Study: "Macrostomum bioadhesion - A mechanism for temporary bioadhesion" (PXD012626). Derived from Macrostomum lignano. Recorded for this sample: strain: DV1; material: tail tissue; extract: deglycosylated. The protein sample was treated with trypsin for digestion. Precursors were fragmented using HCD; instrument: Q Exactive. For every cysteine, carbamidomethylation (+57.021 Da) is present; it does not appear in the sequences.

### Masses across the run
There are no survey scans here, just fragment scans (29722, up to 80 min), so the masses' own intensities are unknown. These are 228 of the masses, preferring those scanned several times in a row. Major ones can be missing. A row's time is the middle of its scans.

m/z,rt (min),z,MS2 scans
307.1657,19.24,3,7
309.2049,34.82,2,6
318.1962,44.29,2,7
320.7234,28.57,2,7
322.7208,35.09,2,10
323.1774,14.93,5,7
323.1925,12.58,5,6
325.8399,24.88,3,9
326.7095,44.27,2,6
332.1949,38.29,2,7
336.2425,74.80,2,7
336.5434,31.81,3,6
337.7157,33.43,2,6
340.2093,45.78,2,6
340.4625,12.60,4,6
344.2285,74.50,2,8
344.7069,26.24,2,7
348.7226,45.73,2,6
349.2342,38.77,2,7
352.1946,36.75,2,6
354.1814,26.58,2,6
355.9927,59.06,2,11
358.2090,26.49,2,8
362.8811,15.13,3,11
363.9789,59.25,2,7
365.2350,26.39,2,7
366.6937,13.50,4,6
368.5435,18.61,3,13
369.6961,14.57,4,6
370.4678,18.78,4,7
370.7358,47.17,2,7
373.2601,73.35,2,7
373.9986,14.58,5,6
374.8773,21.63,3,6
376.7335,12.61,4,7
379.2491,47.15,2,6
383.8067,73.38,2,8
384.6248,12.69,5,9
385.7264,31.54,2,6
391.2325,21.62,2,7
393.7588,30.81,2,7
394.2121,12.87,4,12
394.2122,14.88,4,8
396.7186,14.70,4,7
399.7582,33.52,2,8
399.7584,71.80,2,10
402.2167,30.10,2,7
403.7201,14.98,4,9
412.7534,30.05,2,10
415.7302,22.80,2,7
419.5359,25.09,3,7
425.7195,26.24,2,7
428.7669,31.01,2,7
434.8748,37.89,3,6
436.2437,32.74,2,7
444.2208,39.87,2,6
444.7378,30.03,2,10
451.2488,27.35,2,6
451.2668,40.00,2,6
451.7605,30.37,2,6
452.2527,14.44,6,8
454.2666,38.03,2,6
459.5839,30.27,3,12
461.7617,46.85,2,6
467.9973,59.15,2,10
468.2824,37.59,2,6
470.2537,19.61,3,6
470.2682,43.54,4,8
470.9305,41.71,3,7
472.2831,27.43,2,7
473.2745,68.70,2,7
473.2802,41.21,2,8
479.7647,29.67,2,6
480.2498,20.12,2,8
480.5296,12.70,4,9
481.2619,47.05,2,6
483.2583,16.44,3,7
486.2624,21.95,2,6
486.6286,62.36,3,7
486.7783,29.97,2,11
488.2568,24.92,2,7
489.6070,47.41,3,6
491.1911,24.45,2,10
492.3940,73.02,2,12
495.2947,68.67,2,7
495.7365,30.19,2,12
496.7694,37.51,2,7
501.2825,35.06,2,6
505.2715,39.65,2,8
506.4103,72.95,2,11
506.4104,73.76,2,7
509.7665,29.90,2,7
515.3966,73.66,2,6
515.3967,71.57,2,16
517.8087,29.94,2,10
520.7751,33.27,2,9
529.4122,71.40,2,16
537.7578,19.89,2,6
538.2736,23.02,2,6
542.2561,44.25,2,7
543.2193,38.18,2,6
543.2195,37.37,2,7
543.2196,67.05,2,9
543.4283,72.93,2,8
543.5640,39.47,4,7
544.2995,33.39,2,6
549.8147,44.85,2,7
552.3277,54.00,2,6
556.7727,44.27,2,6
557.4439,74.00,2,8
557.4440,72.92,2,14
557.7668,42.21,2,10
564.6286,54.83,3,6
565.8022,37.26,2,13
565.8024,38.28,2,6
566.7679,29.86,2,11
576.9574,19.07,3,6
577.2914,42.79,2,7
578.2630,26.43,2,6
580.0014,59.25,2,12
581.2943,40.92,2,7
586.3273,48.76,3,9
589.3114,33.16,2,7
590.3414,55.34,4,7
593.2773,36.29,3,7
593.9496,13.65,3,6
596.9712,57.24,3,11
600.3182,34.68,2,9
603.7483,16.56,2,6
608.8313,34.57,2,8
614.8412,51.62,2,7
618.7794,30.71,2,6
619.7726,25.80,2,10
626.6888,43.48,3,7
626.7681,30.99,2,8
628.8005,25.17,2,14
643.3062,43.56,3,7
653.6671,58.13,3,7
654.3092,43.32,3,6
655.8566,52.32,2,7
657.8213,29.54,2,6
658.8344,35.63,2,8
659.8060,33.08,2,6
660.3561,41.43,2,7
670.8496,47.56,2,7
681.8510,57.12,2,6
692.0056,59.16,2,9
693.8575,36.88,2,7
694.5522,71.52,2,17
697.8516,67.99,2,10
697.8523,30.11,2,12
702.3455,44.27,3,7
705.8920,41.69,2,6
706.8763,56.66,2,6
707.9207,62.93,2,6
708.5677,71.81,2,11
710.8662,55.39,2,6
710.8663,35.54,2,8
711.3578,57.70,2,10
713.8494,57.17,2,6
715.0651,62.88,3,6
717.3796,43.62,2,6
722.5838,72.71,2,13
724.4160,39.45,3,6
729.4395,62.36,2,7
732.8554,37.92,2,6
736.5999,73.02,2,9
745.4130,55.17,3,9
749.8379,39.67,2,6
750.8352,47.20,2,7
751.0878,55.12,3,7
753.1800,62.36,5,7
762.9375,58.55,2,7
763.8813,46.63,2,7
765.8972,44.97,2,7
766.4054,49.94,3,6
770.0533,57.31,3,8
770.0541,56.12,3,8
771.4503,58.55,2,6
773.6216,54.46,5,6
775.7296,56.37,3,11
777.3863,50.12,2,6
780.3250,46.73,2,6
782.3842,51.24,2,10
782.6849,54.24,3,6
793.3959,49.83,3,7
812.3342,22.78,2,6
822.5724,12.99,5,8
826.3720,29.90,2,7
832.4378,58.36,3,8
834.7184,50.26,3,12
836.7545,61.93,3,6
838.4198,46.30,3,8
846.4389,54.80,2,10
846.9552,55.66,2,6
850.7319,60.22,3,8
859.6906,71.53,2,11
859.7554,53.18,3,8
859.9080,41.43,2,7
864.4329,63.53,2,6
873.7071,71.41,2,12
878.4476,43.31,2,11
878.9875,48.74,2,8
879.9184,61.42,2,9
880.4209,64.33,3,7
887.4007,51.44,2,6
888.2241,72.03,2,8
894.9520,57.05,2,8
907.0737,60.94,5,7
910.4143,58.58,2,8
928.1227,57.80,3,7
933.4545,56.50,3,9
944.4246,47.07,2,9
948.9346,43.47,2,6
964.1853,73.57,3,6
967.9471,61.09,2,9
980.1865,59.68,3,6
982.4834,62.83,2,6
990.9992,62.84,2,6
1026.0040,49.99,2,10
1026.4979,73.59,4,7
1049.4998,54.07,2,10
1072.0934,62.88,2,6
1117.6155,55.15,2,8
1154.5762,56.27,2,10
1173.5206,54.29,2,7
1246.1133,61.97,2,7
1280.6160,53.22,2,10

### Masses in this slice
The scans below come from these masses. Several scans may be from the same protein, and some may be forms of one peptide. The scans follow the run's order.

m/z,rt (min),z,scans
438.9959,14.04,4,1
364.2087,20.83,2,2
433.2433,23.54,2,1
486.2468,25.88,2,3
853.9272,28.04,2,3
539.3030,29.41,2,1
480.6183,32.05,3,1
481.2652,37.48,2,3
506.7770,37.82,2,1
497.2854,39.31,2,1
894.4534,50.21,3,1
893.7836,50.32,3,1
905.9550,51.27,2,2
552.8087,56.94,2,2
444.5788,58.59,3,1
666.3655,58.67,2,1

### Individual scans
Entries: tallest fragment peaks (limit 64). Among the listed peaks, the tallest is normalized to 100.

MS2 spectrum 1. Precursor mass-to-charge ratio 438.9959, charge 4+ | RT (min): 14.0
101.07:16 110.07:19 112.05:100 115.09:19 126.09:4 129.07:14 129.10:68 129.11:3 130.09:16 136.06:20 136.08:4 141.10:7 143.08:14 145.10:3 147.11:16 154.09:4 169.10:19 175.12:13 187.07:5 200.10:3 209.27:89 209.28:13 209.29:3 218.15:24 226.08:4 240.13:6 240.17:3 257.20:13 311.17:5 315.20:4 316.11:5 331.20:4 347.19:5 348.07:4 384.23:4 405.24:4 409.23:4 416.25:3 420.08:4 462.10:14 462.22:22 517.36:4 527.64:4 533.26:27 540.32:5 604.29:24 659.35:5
Ranked matches:
1. KKPAASKPAAAGAAADEAK [very likely]
Interpreted peaks: [(129.10, "b2++"), (130.09, "y1-NH3"), (147.11, "y1"), (200.10, "internal AAG"), (218.15, "y2"), (240.13, "internal PAA"), (240.17, "b2-NH3"), (257.20, "b2"), (311.17, "internal PAAA"), (316.11, "internal ADE"), (347.19, "y3"), (384.23, "internal ASKP"), (462.22, "y4"), (533.26, "y5"), (604.29, "y6")]

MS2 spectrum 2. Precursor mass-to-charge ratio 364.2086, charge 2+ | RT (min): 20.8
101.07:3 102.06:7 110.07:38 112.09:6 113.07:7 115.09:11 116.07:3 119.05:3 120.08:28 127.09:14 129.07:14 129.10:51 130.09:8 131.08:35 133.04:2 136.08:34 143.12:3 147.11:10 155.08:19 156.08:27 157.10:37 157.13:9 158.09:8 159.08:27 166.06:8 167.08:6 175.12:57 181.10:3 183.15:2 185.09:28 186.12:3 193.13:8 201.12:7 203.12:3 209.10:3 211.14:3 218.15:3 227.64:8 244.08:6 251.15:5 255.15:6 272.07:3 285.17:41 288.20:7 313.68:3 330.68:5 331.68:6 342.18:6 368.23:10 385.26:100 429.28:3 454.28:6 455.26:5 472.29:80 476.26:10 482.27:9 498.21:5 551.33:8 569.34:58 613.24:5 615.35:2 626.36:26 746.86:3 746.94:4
Ranked matches:
1. TGPSPLR [near certain]
Interpreted peaks: [(112.09, "Imm-R-NH3"), (127.09, "internal GP-CO"), (131.08, "a2"), (155.08, "internal GP"), (157.10, "internal PS-CO"), (158.09, "y1-NH3"), (159.08, "b2"), (167.08, "internal PS-H2O"), (175.12, "y1"), (183.15, "internal PL-CO"), (185.09, "internal PS"), (211.14, "internal PL"), (227.64, "y4-H2O++"), (285.17, "y5++"), (288.20, "y2"), (313.68, "y6++"), (368.23, "y3-NH3"), (385.26, "y3"), (454.28, "y4-H2O"), (455.26, "y4-NH3"), (472.29, "y4"), (551.33, "y5-H2O"), (569.34, "y5"), (626.36, "y6")]

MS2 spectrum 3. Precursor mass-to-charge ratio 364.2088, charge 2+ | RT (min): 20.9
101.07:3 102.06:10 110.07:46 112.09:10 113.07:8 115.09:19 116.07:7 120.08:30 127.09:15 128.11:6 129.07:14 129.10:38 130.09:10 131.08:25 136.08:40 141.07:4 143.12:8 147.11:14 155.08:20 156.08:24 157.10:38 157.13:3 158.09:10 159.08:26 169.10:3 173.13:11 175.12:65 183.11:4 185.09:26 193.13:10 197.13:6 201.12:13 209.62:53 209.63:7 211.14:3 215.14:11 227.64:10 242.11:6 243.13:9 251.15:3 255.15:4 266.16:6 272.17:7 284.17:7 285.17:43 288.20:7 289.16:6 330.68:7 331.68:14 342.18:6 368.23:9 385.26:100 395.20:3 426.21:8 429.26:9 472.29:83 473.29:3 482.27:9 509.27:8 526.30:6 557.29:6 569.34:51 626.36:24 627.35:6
The same precursor as scan 2 and at about the same time. Shared peaks include that scan's b2, y1, y2, y3, y4, y5, y5++ and y6.
Ranked matches:
1. TGPSPLR [near certain]
Interpreted peaks: [(112.09, "Imm-R-NH3"), (127.09, "internal GP-CO"), (131.08, "a2"), (141.07, "b2-H2O"), (155.08, "internal GP"), (157.10, "internal PS-CO"), (158.09, "y1-NH3"), (159.08, "b2"), (175.12, "y1"), (185.09, "internal PS"), (211.14, "internal PL"), (227.64, "y4-H2O++"), (242.11, "internal GPS"), (285.17, "y5++"), (288.20, "y2"), (368.23, "y3-NH3"), (385.26, "y3"), (472.29, "y4"), (569.34, "y5"), (626.36, "y6")]

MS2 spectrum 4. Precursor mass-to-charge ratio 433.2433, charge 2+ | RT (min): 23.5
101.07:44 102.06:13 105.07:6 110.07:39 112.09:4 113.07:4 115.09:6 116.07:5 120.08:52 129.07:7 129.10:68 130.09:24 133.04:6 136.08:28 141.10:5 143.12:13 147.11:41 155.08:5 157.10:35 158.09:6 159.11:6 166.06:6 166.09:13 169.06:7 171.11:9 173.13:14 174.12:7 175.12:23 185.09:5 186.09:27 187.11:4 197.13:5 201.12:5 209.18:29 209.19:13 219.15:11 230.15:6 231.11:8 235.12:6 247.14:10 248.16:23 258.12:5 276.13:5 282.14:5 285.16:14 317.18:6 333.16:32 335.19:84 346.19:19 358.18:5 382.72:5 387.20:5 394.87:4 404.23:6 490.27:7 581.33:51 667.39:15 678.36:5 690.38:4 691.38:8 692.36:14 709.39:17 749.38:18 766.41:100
Ranked matches:
1. VGQFVSTK [near certain]
Interpreted peaks: [(101.07, "Imm-Q"), (120.08, "Imm-F"), (129.10, "a2"), (130.09, "y1-NH3"), (147.11, "y1"), (157.10, "b2"), (158.09, "internal GQ-CO"), (159.11, "internal VS-CO"), (186.09, "internal GQ"), (187.11, "internal VS"), (219.15, "internal FV-CO"), (230.15, "y2-H2O"), (247.14, "internal FV"), (248.16, "y2"), (276.13, "internal QF"), (285.16, "b3"), (317.18, "y3-H2O"), (333.16, "internal GQF"), (335.19, "y3"), (346.19, "y6-H2O++"), (581.33, "y5"), (691.38, "y6-H2O"), (692.36, "y6-NH3"), (709.39, "y6"), (749.38, "y7-NH3"), (766.41, "y7")]

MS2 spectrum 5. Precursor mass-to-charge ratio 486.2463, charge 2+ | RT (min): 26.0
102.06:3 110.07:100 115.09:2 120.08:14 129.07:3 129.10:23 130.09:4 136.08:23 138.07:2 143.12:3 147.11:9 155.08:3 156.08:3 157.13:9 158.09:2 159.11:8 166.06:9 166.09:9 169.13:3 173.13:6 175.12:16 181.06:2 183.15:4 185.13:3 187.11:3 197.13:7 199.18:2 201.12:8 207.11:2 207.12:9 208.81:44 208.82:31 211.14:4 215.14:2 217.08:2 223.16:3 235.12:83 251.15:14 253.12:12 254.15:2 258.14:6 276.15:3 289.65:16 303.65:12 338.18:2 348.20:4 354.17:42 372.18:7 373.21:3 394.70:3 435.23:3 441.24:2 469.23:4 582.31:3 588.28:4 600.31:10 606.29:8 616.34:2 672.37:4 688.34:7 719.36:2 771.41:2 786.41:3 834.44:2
Ranked matches: unidentified

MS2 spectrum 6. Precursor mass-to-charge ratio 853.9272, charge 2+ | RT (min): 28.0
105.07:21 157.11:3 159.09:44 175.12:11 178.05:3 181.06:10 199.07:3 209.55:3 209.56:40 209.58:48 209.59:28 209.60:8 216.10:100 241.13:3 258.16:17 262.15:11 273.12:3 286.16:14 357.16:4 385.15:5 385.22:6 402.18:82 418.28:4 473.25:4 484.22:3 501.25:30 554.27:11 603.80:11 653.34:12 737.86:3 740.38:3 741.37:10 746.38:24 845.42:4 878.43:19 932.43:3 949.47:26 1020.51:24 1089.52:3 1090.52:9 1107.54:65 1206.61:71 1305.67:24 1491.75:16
Ranked matches: unassigned

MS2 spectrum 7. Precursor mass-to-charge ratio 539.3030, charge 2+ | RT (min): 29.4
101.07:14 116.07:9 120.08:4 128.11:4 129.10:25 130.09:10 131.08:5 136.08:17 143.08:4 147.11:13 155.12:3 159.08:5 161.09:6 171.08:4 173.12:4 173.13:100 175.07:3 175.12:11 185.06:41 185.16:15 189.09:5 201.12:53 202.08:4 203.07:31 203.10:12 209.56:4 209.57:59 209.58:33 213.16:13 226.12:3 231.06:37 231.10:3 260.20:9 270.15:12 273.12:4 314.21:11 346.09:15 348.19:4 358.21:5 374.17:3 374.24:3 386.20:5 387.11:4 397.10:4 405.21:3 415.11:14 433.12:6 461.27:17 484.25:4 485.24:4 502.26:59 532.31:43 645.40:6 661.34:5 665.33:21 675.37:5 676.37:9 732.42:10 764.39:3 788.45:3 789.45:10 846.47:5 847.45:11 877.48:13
Ranked matches:
1. TVIVYPGSNK [near certain]
Interpreted peaks: [(129.10, "y1-H2O"), (130.09, "y1-NH3"), (136.08, "Imm-Y"), (147.11, "y1"), (173.13, "a2"), (201.12, "b2"), (314.21, "b3"), (348.19, "y3"), (405.21, "y4"), (484.25, "y5-H2O"), (485.24, "y5-NH3"), (502.26, "y5"), (665.33, "y6"), (764.39, "y7"), (877.48, "y8")]
Likely co-fragmented peptide: DDDSIASNLK (2+), giving b2 231.06, y2 260.20, b3 346.09, y3 374.24, b4 433.12, y4 461.27, y5 532.31, y6 645.40, y7 732.42, y8 847.45

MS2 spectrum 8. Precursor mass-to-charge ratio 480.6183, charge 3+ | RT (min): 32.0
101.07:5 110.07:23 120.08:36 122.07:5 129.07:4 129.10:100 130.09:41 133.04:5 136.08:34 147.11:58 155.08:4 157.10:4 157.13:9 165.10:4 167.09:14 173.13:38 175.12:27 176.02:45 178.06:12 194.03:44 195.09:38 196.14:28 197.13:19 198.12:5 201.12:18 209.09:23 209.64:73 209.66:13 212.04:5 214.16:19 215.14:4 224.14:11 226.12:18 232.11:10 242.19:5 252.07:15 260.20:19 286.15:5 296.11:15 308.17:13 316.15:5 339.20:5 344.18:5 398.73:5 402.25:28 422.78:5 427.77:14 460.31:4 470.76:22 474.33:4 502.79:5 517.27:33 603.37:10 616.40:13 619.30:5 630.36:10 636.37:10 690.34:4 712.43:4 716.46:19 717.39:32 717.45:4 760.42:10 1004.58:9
Ranked matches:
1. GHLKPGAYGVSLIK [near certain]
Interpreted peaks: [(110.07, "Imm-H"), (129.10, "y1-H2O"), (130.09, "y1-NH3"), (136.08, "Imm-Y"), (147.11, "y1"), (167.09, "a2"), (195.09, "b2"), (226.12, "internal PGA"), (242.19, "y2-H2O"), (260.20, "y2"), (308.17, "b3"), (460.31, "y4"), (502.79, "y10++"), (616.40, "y6"), (1004.58, "y10")]

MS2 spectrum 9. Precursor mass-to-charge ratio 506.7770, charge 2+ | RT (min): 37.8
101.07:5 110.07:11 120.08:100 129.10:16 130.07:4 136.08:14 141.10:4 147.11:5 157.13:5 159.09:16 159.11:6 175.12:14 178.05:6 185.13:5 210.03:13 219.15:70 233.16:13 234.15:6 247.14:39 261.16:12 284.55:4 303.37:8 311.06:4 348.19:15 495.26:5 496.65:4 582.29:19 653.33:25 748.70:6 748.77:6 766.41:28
Ranked matches:
1. VFIASFNSK [near certain]
Interpreted peaks: [(120.08, "Imm-F"), (129.10, "y1-H2O"), (147.11, "y1"), (157.13, "internal IA-CO"), (185.13, "internal IA"), (219.15, "a2"), (233.16, "internal FI-CO"), (234.15, "y2"), (247.14, "b2"), (261.16, "internal FI"), (348.19, "y3"), (495.26, "y4"), (582.29, "y5"), (653.33, "y6"), (766.41, "y7")]

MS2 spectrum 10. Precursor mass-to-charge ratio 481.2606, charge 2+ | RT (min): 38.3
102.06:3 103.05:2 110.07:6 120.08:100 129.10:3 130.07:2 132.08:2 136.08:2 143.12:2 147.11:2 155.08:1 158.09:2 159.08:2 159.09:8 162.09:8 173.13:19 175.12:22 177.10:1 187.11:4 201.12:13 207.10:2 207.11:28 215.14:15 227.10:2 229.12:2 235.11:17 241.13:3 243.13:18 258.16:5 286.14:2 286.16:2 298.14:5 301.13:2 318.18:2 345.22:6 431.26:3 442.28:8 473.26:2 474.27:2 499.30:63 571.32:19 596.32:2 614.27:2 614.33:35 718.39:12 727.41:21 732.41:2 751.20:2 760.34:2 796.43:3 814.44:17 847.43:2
Ranked matches:
1. FSIDGPGLR [near certain]
Interpreted peaks: [(120.08, "Imm-F"), (155.08, "internal GP"), (158.09, "y1-NH3"), (173.13, "internal SI-CO"), (175.12, "y1"), (201.12, "internal SI"), (207.11, "a2"), (229.12, "internal ID"), (235.11, "b2"), (286.14, "internal IDG"), (345.22, "y3"), (442.28, "y4"), (499.30, "y5"), (596.32, "y6-H2O"), (614.33, "y6"), (727.41, "y7"), (796.43, "y8-H2O"), (814.44, "y8")]

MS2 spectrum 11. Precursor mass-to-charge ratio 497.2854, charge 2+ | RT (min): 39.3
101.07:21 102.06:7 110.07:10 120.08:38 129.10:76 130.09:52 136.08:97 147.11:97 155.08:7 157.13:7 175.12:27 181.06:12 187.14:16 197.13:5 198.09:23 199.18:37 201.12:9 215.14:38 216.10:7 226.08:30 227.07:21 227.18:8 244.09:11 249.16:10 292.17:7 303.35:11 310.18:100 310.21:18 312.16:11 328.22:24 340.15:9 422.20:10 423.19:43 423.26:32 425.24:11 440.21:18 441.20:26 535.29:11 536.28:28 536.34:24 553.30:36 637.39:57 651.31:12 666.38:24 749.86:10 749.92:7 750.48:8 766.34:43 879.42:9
Ranked matches:
1. QDITLLYK [near certain]
Interpreted peaks: [(101.07, "a1"), (129.10, "y1-H2O"), (130.09, "y1-NH3"), (136.08, "Imm-Y"), (147.11, "y1"), (187.14, "internal IT-CO"), (197.13, "internal IT-H2O"), (199.18, "internal LL-CO"), (215.14, "internal IT"), (216.10, "a2"), (226.08, "b2-H2O"), (227.07, "b2-NH3"), (227.18, "internal LL"), (244.09, "b2"), (292.17, "y2-H2O"), (310.18, "y2"), (310.21, "internal ITL-H2O"), (328.22, "internal ITL"), (340.15, "b3-NH3"), (423.26, "y3"), (440.21, "b4-H2O"), (441.20, "b4-NH3"), (536.34, "y4"), (553.30, "b5-H2O"), (637.39, "y5"), (666.38, "b6-H2O"), (750.48, "y6")]

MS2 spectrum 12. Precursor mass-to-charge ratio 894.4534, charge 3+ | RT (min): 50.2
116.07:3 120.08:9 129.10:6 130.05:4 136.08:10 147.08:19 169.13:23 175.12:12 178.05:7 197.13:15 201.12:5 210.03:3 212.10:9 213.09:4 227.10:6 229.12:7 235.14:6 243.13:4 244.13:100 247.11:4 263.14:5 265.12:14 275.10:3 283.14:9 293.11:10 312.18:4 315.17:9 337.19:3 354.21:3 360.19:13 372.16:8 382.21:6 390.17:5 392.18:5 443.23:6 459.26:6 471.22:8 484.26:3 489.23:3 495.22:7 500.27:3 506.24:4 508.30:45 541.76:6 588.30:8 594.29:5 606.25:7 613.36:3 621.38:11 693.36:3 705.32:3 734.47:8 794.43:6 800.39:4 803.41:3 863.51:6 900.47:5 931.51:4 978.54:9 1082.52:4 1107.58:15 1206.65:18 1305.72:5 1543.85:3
Ranked matches:
1. EYPVYVEPDPNAVVEDEIIPVHR picked at isotope +2 [near certain]
Interpreted peaks: [(136.08, "Imm-Y"), (175.12, "y1"), (265.12, "a2"), (275.10, "b2-H2O"), (283.14, "internal PNA"), (293.11, "b2"), (312.18, "y2"), (360.19, "internal YPV"), (372.16, "b3-H2O"), (382.21, "internal PNAV"), (390.17, "b3"), (392.18, "internal YVE"), (459.26, "internal PVYV"), (471.22, "b4-H2O"), (489.23, "b4"), (495.22, "internal PDPNA"), (508.30, "y4"), (588.30, "internal PVYVE"), (594.29, "internal PDPNAV"), (621.38, "y5"), (734.47, "y6"), (794.43, "y14++"), (863.51, "y7"), (900.47, "y16++"), (978.54, "y8"), (1107.58, "y9"), (1206.65, "y10"), (1305.72, "y11")]

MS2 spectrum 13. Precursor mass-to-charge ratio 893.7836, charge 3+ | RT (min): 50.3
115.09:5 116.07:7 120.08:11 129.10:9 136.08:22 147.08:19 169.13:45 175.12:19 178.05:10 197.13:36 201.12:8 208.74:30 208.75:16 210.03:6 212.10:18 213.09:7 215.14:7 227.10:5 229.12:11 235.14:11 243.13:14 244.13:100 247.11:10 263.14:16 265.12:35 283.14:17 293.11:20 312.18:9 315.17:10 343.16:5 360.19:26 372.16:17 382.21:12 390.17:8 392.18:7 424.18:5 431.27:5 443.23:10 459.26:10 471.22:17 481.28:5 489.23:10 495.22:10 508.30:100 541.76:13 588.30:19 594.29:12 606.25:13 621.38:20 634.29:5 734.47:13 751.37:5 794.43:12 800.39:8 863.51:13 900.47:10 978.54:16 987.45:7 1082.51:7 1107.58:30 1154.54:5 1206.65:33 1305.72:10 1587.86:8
Ranked matches:
1. EYPVYVEPDPNAVVEDEIIPVHR [near certain]
Interpreted peaks: [(136.08, "Imm-Y"), (169.13, "internal PV-CO"), (175.12, "y1"), (197.13, "internal PV"), (201.12, "internal VE-CO"), (212.10, "internal PN"), (213.09, "internal PD"), (215.14, "internal EI-CO"), (227.10, "internal EP"), (229.12, "internal VE"), (235.14, "internal VY-CO"), (243.13, "internal EI"), (263.14, "internal VY"), (265.12, "a2"), (283.14, "internal PNA"), (293.11, "b2"), (312.18, "y2"), (360.19, "internal YPV"), (372.16, "b3-H2O"), (382.21, "internal PNAV"), (390.17, "b3"), (392.18, "internal YVE"), (424.18, "internal PDPN"), (459.26, "internal PVYV"), (471.22, "b4-H2O"), (481.28, "internal PNAVV"), (489.23, "b4"), (495.22, "internal PDPNA"), (508.30, "y4"), (588.30, "internal PVYVE"), (594.29, "internal PDPNAV"), (621.38, "y5"), (634.29, "b5-H2O"), (734.47, "y6"), (751.37, "b6"), (794.43, "y14++"), (863.51, "y7"), (900.47, "y16++"), (978.54, "y8"), (1107.58, "y9"), (1206.65, "y10"), (1305.72, "y11"), (1587.86, "y14")]

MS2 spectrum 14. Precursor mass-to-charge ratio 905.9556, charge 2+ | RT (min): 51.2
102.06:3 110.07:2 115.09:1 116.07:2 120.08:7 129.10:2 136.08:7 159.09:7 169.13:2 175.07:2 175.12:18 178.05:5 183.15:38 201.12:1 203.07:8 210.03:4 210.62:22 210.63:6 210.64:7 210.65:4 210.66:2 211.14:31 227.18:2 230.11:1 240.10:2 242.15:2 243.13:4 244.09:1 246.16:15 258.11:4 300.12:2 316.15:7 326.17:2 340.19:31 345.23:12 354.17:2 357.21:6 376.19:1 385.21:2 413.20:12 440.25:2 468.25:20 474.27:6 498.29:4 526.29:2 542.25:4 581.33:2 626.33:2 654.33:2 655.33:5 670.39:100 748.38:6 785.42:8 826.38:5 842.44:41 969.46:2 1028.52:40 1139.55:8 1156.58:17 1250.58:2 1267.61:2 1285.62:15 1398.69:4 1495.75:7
Ranked matches:
1. SDLPLEQWGDPVEVAR [near certain]
Interpreted peaks: [(102.06, "Imm-E"), (159.09, "Imm-W"), (175.07, "a2"), (175.12, "y1"), (183.15, "internal LP-CO"), (203.07, "b2"), (211.14, "internal LP"), (230.11, "internal EQ-CO"), (240.10, "internal EQ-H2O"), (243.13, "internal LE"), (246.16, "y2"), (258.11, "internal EQ"), (316.15, "b3"), (326.17, "internal DLP"), (340.19, "internal PLE"), (345.23, "y3"), (385.21, "a4"), (413.20, "b4"), (468.25, "internal PLEQ"), (474.27, "y4"), (498.29, "a5"), (526.29, "b5"), (654.33, "internal PLEQW"), (655.33, "b6"), (670.39, "y6"), (748.38, "y13++"), (785.42, "y7"), (842.44, "y8"), (969.46, "b8"), (1028.52, "y9"), (1139.55, "y10-NH3"), (1156.58, "y10"), (1267.61, "y11-H2O"), (1285.62, "y11"), (1398.69, "y12"), (1495.75, "y13")]

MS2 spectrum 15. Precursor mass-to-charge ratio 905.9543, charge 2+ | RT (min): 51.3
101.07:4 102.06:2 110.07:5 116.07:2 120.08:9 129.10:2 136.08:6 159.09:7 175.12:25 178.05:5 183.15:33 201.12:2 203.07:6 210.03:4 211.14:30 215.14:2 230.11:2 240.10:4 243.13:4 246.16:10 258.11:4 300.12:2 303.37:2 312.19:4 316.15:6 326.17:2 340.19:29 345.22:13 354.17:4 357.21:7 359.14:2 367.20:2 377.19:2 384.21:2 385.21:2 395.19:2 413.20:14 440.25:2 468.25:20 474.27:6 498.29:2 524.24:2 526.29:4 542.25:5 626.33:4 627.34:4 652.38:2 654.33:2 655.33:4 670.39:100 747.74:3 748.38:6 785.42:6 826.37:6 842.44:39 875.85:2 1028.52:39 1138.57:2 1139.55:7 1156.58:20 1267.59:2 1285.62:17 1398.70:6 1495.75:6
Same precursor as scan 14 and at about the same time. The peaks in common include that scan's y7, y8, y9, y10, y11, y12, y13 and y13++.
Ranked matches:
1. SDLPLEQWGDPVEVAR [near certain]
Interpreted peaks: [(101.07, "Imm-Q"), (102.06, "Imm-E"), (159.09, "Imm-W"), (175.12, "y1"), (183.15, "internal LP-CO"), (203.07, "b2"), (211.14, "internal LP"), (215.14, "internal LE-CO"), (230.11, "internal EQ-CO"), (240.10, "internal EQ-H2O"), (243.13, "internal LE"), (246.16, "y2"), (258.11, "internal EQ"), (316.15, "b3"), (326.17, "internal DLP"), (340.19, "internal PLE"), (345.22, "y3"), (359.14, "internal WGD"), (385.21, "a4"), (395.19, "b4-H2O"), (413.20, "b4"), (468.25, "internal PLEQ"), (474.27, "y4"), (498.29, "a5"), (526.29, "b5"), (627.34, "a6"), (652.38, "y6-H2O"), (654.33, "internal PLEQW"), (655.33, "b6"), (670.39, "y6"), (748.38, "y13++"), (785.42, "y7"), (842.44, "y8"), (1028.52, "y9"), (1138.57, "y10-H2O"), (1139.55, "y10-NH3"), (1156.58, "y10"), (1285.62, "y11"), (1398.70, "y12"), (1495.75, "y13")]

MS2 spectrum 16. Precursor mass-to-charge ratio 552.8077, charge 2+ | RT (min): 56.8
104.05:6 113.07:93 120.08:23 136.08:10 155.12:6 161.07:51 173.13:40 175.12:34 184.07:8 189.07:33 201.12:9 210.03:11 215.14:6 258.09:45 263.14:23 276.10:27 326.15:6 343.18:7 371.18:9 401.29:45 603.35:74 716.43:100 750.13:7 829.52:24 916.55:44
Ranked matches:
1. GMSLLSDLIR [near certain]
Interpreted peaks: [(104.05, "Imm-M"), (161.07, "a2"), (173.13, "internal SL-CO"), (175.12, "y1"), (189.07, "b2"), (201.12, "internal SL"), (258.09, "b3-H2O"), (276.10, "b3"), (371.18, "b4-H2O"), (401.29, "y3"), (603.35, "y5"), (716.43, "y6"), (829.52, "y7"), (916.55, "y8")]

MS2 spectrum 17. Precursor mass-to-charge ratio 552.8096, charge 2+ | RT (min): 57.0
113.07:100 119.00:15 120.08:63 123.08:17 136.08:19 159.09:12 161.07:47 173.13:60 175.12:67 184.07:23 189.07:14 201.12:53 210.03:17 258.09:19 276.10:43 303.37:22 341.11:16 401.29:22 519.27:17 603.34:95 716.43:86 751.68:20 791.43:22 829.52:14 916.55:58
Same precursor as scan 16 and at about the same time. The peaks in common include that scan's b2, b3, y1, y3, y5, y6, y7 and y8.
Ranked matches:
1. GMSLLSDLIR [near certain]
Interpreted peaks: [(161.07, "a2"), (173.13, "internal SL-CO"), (175.12, "y1"), (189.07, "b2"), (201.12, "internal SL"), (258.09, "b3-H2O"), (276.10, "b3"), (401.29, "y3"), (603.34, "y5"), (716.43, "y6"), (829.52, "y7"), (916.55, "y8")]

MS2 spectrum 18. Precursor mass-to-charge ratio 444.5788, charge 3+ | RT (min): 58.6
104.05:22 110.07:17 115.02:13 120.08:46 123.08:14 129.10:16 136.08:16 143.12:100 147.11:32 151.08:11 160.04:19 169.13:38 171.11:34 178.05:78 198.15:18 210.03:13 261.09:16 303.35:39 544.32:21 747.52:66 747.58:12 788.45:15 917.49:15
Ranked matches:
1. LGLMEMIHFIK [near certain]
Interpreted peaks: [(104.05, "Imm-M"), (110.07, "Imm-H"), (120.08, "Imm-F"), (129.10, "y1-H2O"), (143.12, "a2"), (147.11, "y1"), (171.11, "b2"), (261.09, "internal ME"), (544.32, "y4"), (788.45, "y6"), (917.49, "y7")]

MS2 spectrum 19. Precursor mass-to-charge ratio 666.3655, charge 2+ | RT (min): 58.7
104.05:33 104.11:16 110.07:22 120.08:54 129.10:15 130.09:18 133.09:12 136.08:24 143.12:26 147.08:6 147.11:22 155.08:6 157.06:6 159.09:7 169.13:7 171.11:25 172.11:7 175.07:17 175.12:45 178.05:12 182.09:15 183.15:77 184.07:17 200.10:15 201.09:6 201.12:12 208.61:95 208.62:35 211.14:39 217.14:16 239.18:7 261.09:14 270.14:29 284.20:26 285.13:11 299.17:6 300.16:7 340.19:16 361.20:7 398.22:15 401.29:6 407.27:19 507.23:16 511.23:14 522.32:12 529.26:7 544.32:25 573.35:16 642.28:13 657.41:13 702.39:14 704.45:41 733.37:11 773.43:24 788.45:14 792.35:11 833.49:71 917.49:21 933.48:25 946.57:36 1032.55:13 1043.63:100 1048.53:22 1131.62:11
Same neutral mass as scan 18, in a different charge state and at about the same time. Recurring here: that scan's b2, y1, y4, y6 and y7.
Ranked matches:
1. LGLMEMIHFIK [near certain]
Interpreted peaks: [(104.05, "Imm-M"), (110.07, "Imm-H"), (120.08, "Imm-F"), (129.10, "y1-H2O"), (130.09, "y1-NH3"), (143.12, "a2"), (147.11, "y1"), (171.11, "b2"), (284.20, "b3"), (398.22, "internal IHF"), (407.27, "y3"), (511.23, "internal EMIH"), (529.26, "internal MIHF"), (544.32, "y4"), (657.41, "y5"), (788.45, "y6"), (917.49, "y7"), (1048.53, "y8")]

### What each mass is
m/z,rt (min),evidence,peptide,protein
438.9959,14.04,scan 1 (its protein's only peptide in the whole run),KKPAASKPAAAGAAADEAK,DUF726 domain-containing protein (A0A267E9Q7) (rests on one peptide)
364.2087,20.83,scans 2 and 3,TGPSPLR,Transglutaminase-like domain-containing protein (A0A267FQA2)
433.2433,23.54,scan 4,VGQFVSTK,Transglutaminase-like domain-containing protein (A0A267FQA2)
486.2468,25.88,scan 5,unknown,-
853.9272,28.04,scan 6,unknown,-
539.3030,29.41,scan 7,TVIVYPGSNK,Transglutaminase-like domain-containing protein (A0A267FQA2)
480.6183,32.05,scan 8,GHLKPGAYGVSLIK,Glycerol-3-phosphate dehydrogenase [NAD(+)] (A0A1I8I8R0)
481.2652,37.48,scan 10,FSIDGPGLR,Transglutaminase-like domain-containing protein (A0A267FQA2)
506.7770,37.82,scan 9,VFIASFNSK,Transglutaminase-like domain-containing protein (A0A267FQA2)
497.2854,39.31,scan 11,QDITLLYK,Transglutaminase-like domain-containing protein (A0A267FQA2)
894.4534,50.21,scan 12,EYPVYVEPDPNAVVEDEIIPVHR picked at isotope +2,Transglutaminase-like domain-containing protein (A0A267FQA2)
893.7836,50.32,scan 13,EYPVYVEPDPNAVVEDEIIPVHR,Transglutaminase-like domain-containing protein (A0A267FQA2)
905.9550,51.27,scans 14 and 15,SDLPLEQWGDPVEVAR,Transglutaminase-like domain-containing protein (A0A267FQA2)
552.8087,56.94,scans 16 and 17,GMSLLSDLIR,Glycerol-3-phosphate dehydrogenase [NAD(+)] (A0A1I8I8R0)
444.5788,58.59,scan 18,LGLMEMIHFIK,Glycerol-3-phosphate dehydrogenase [NAD(+)] (A0A1I8I8R0)
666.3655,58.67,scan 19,LGLMEMIHFIK,Glycerol-3-phosphate dehydrogenase [NAD(+)] (A0A1I8I8R0)

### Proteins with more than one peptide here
- Scans 2, 3, 4, 7, 9, 10, 11, 12, 13, 14 and 15: 8 peptides of Transglutaminase-like domain-containing protein (BOX15_Mlig008155g3, A0A267FQA2). These scans cover residues 108-117, 221-236, 385-391, 436-443, 451-458, 642-650, 682-690 and 698-720 of its 722 residues.
- Scans 8, 16, 17, 18 and 19: 3 peptides of Glycerol-3-phosphate dehydrogenase [NAD(+)] (A0A1I8I8R0). These scans cover residues 107-120, 129-138 and 231-241 of its 351 residues.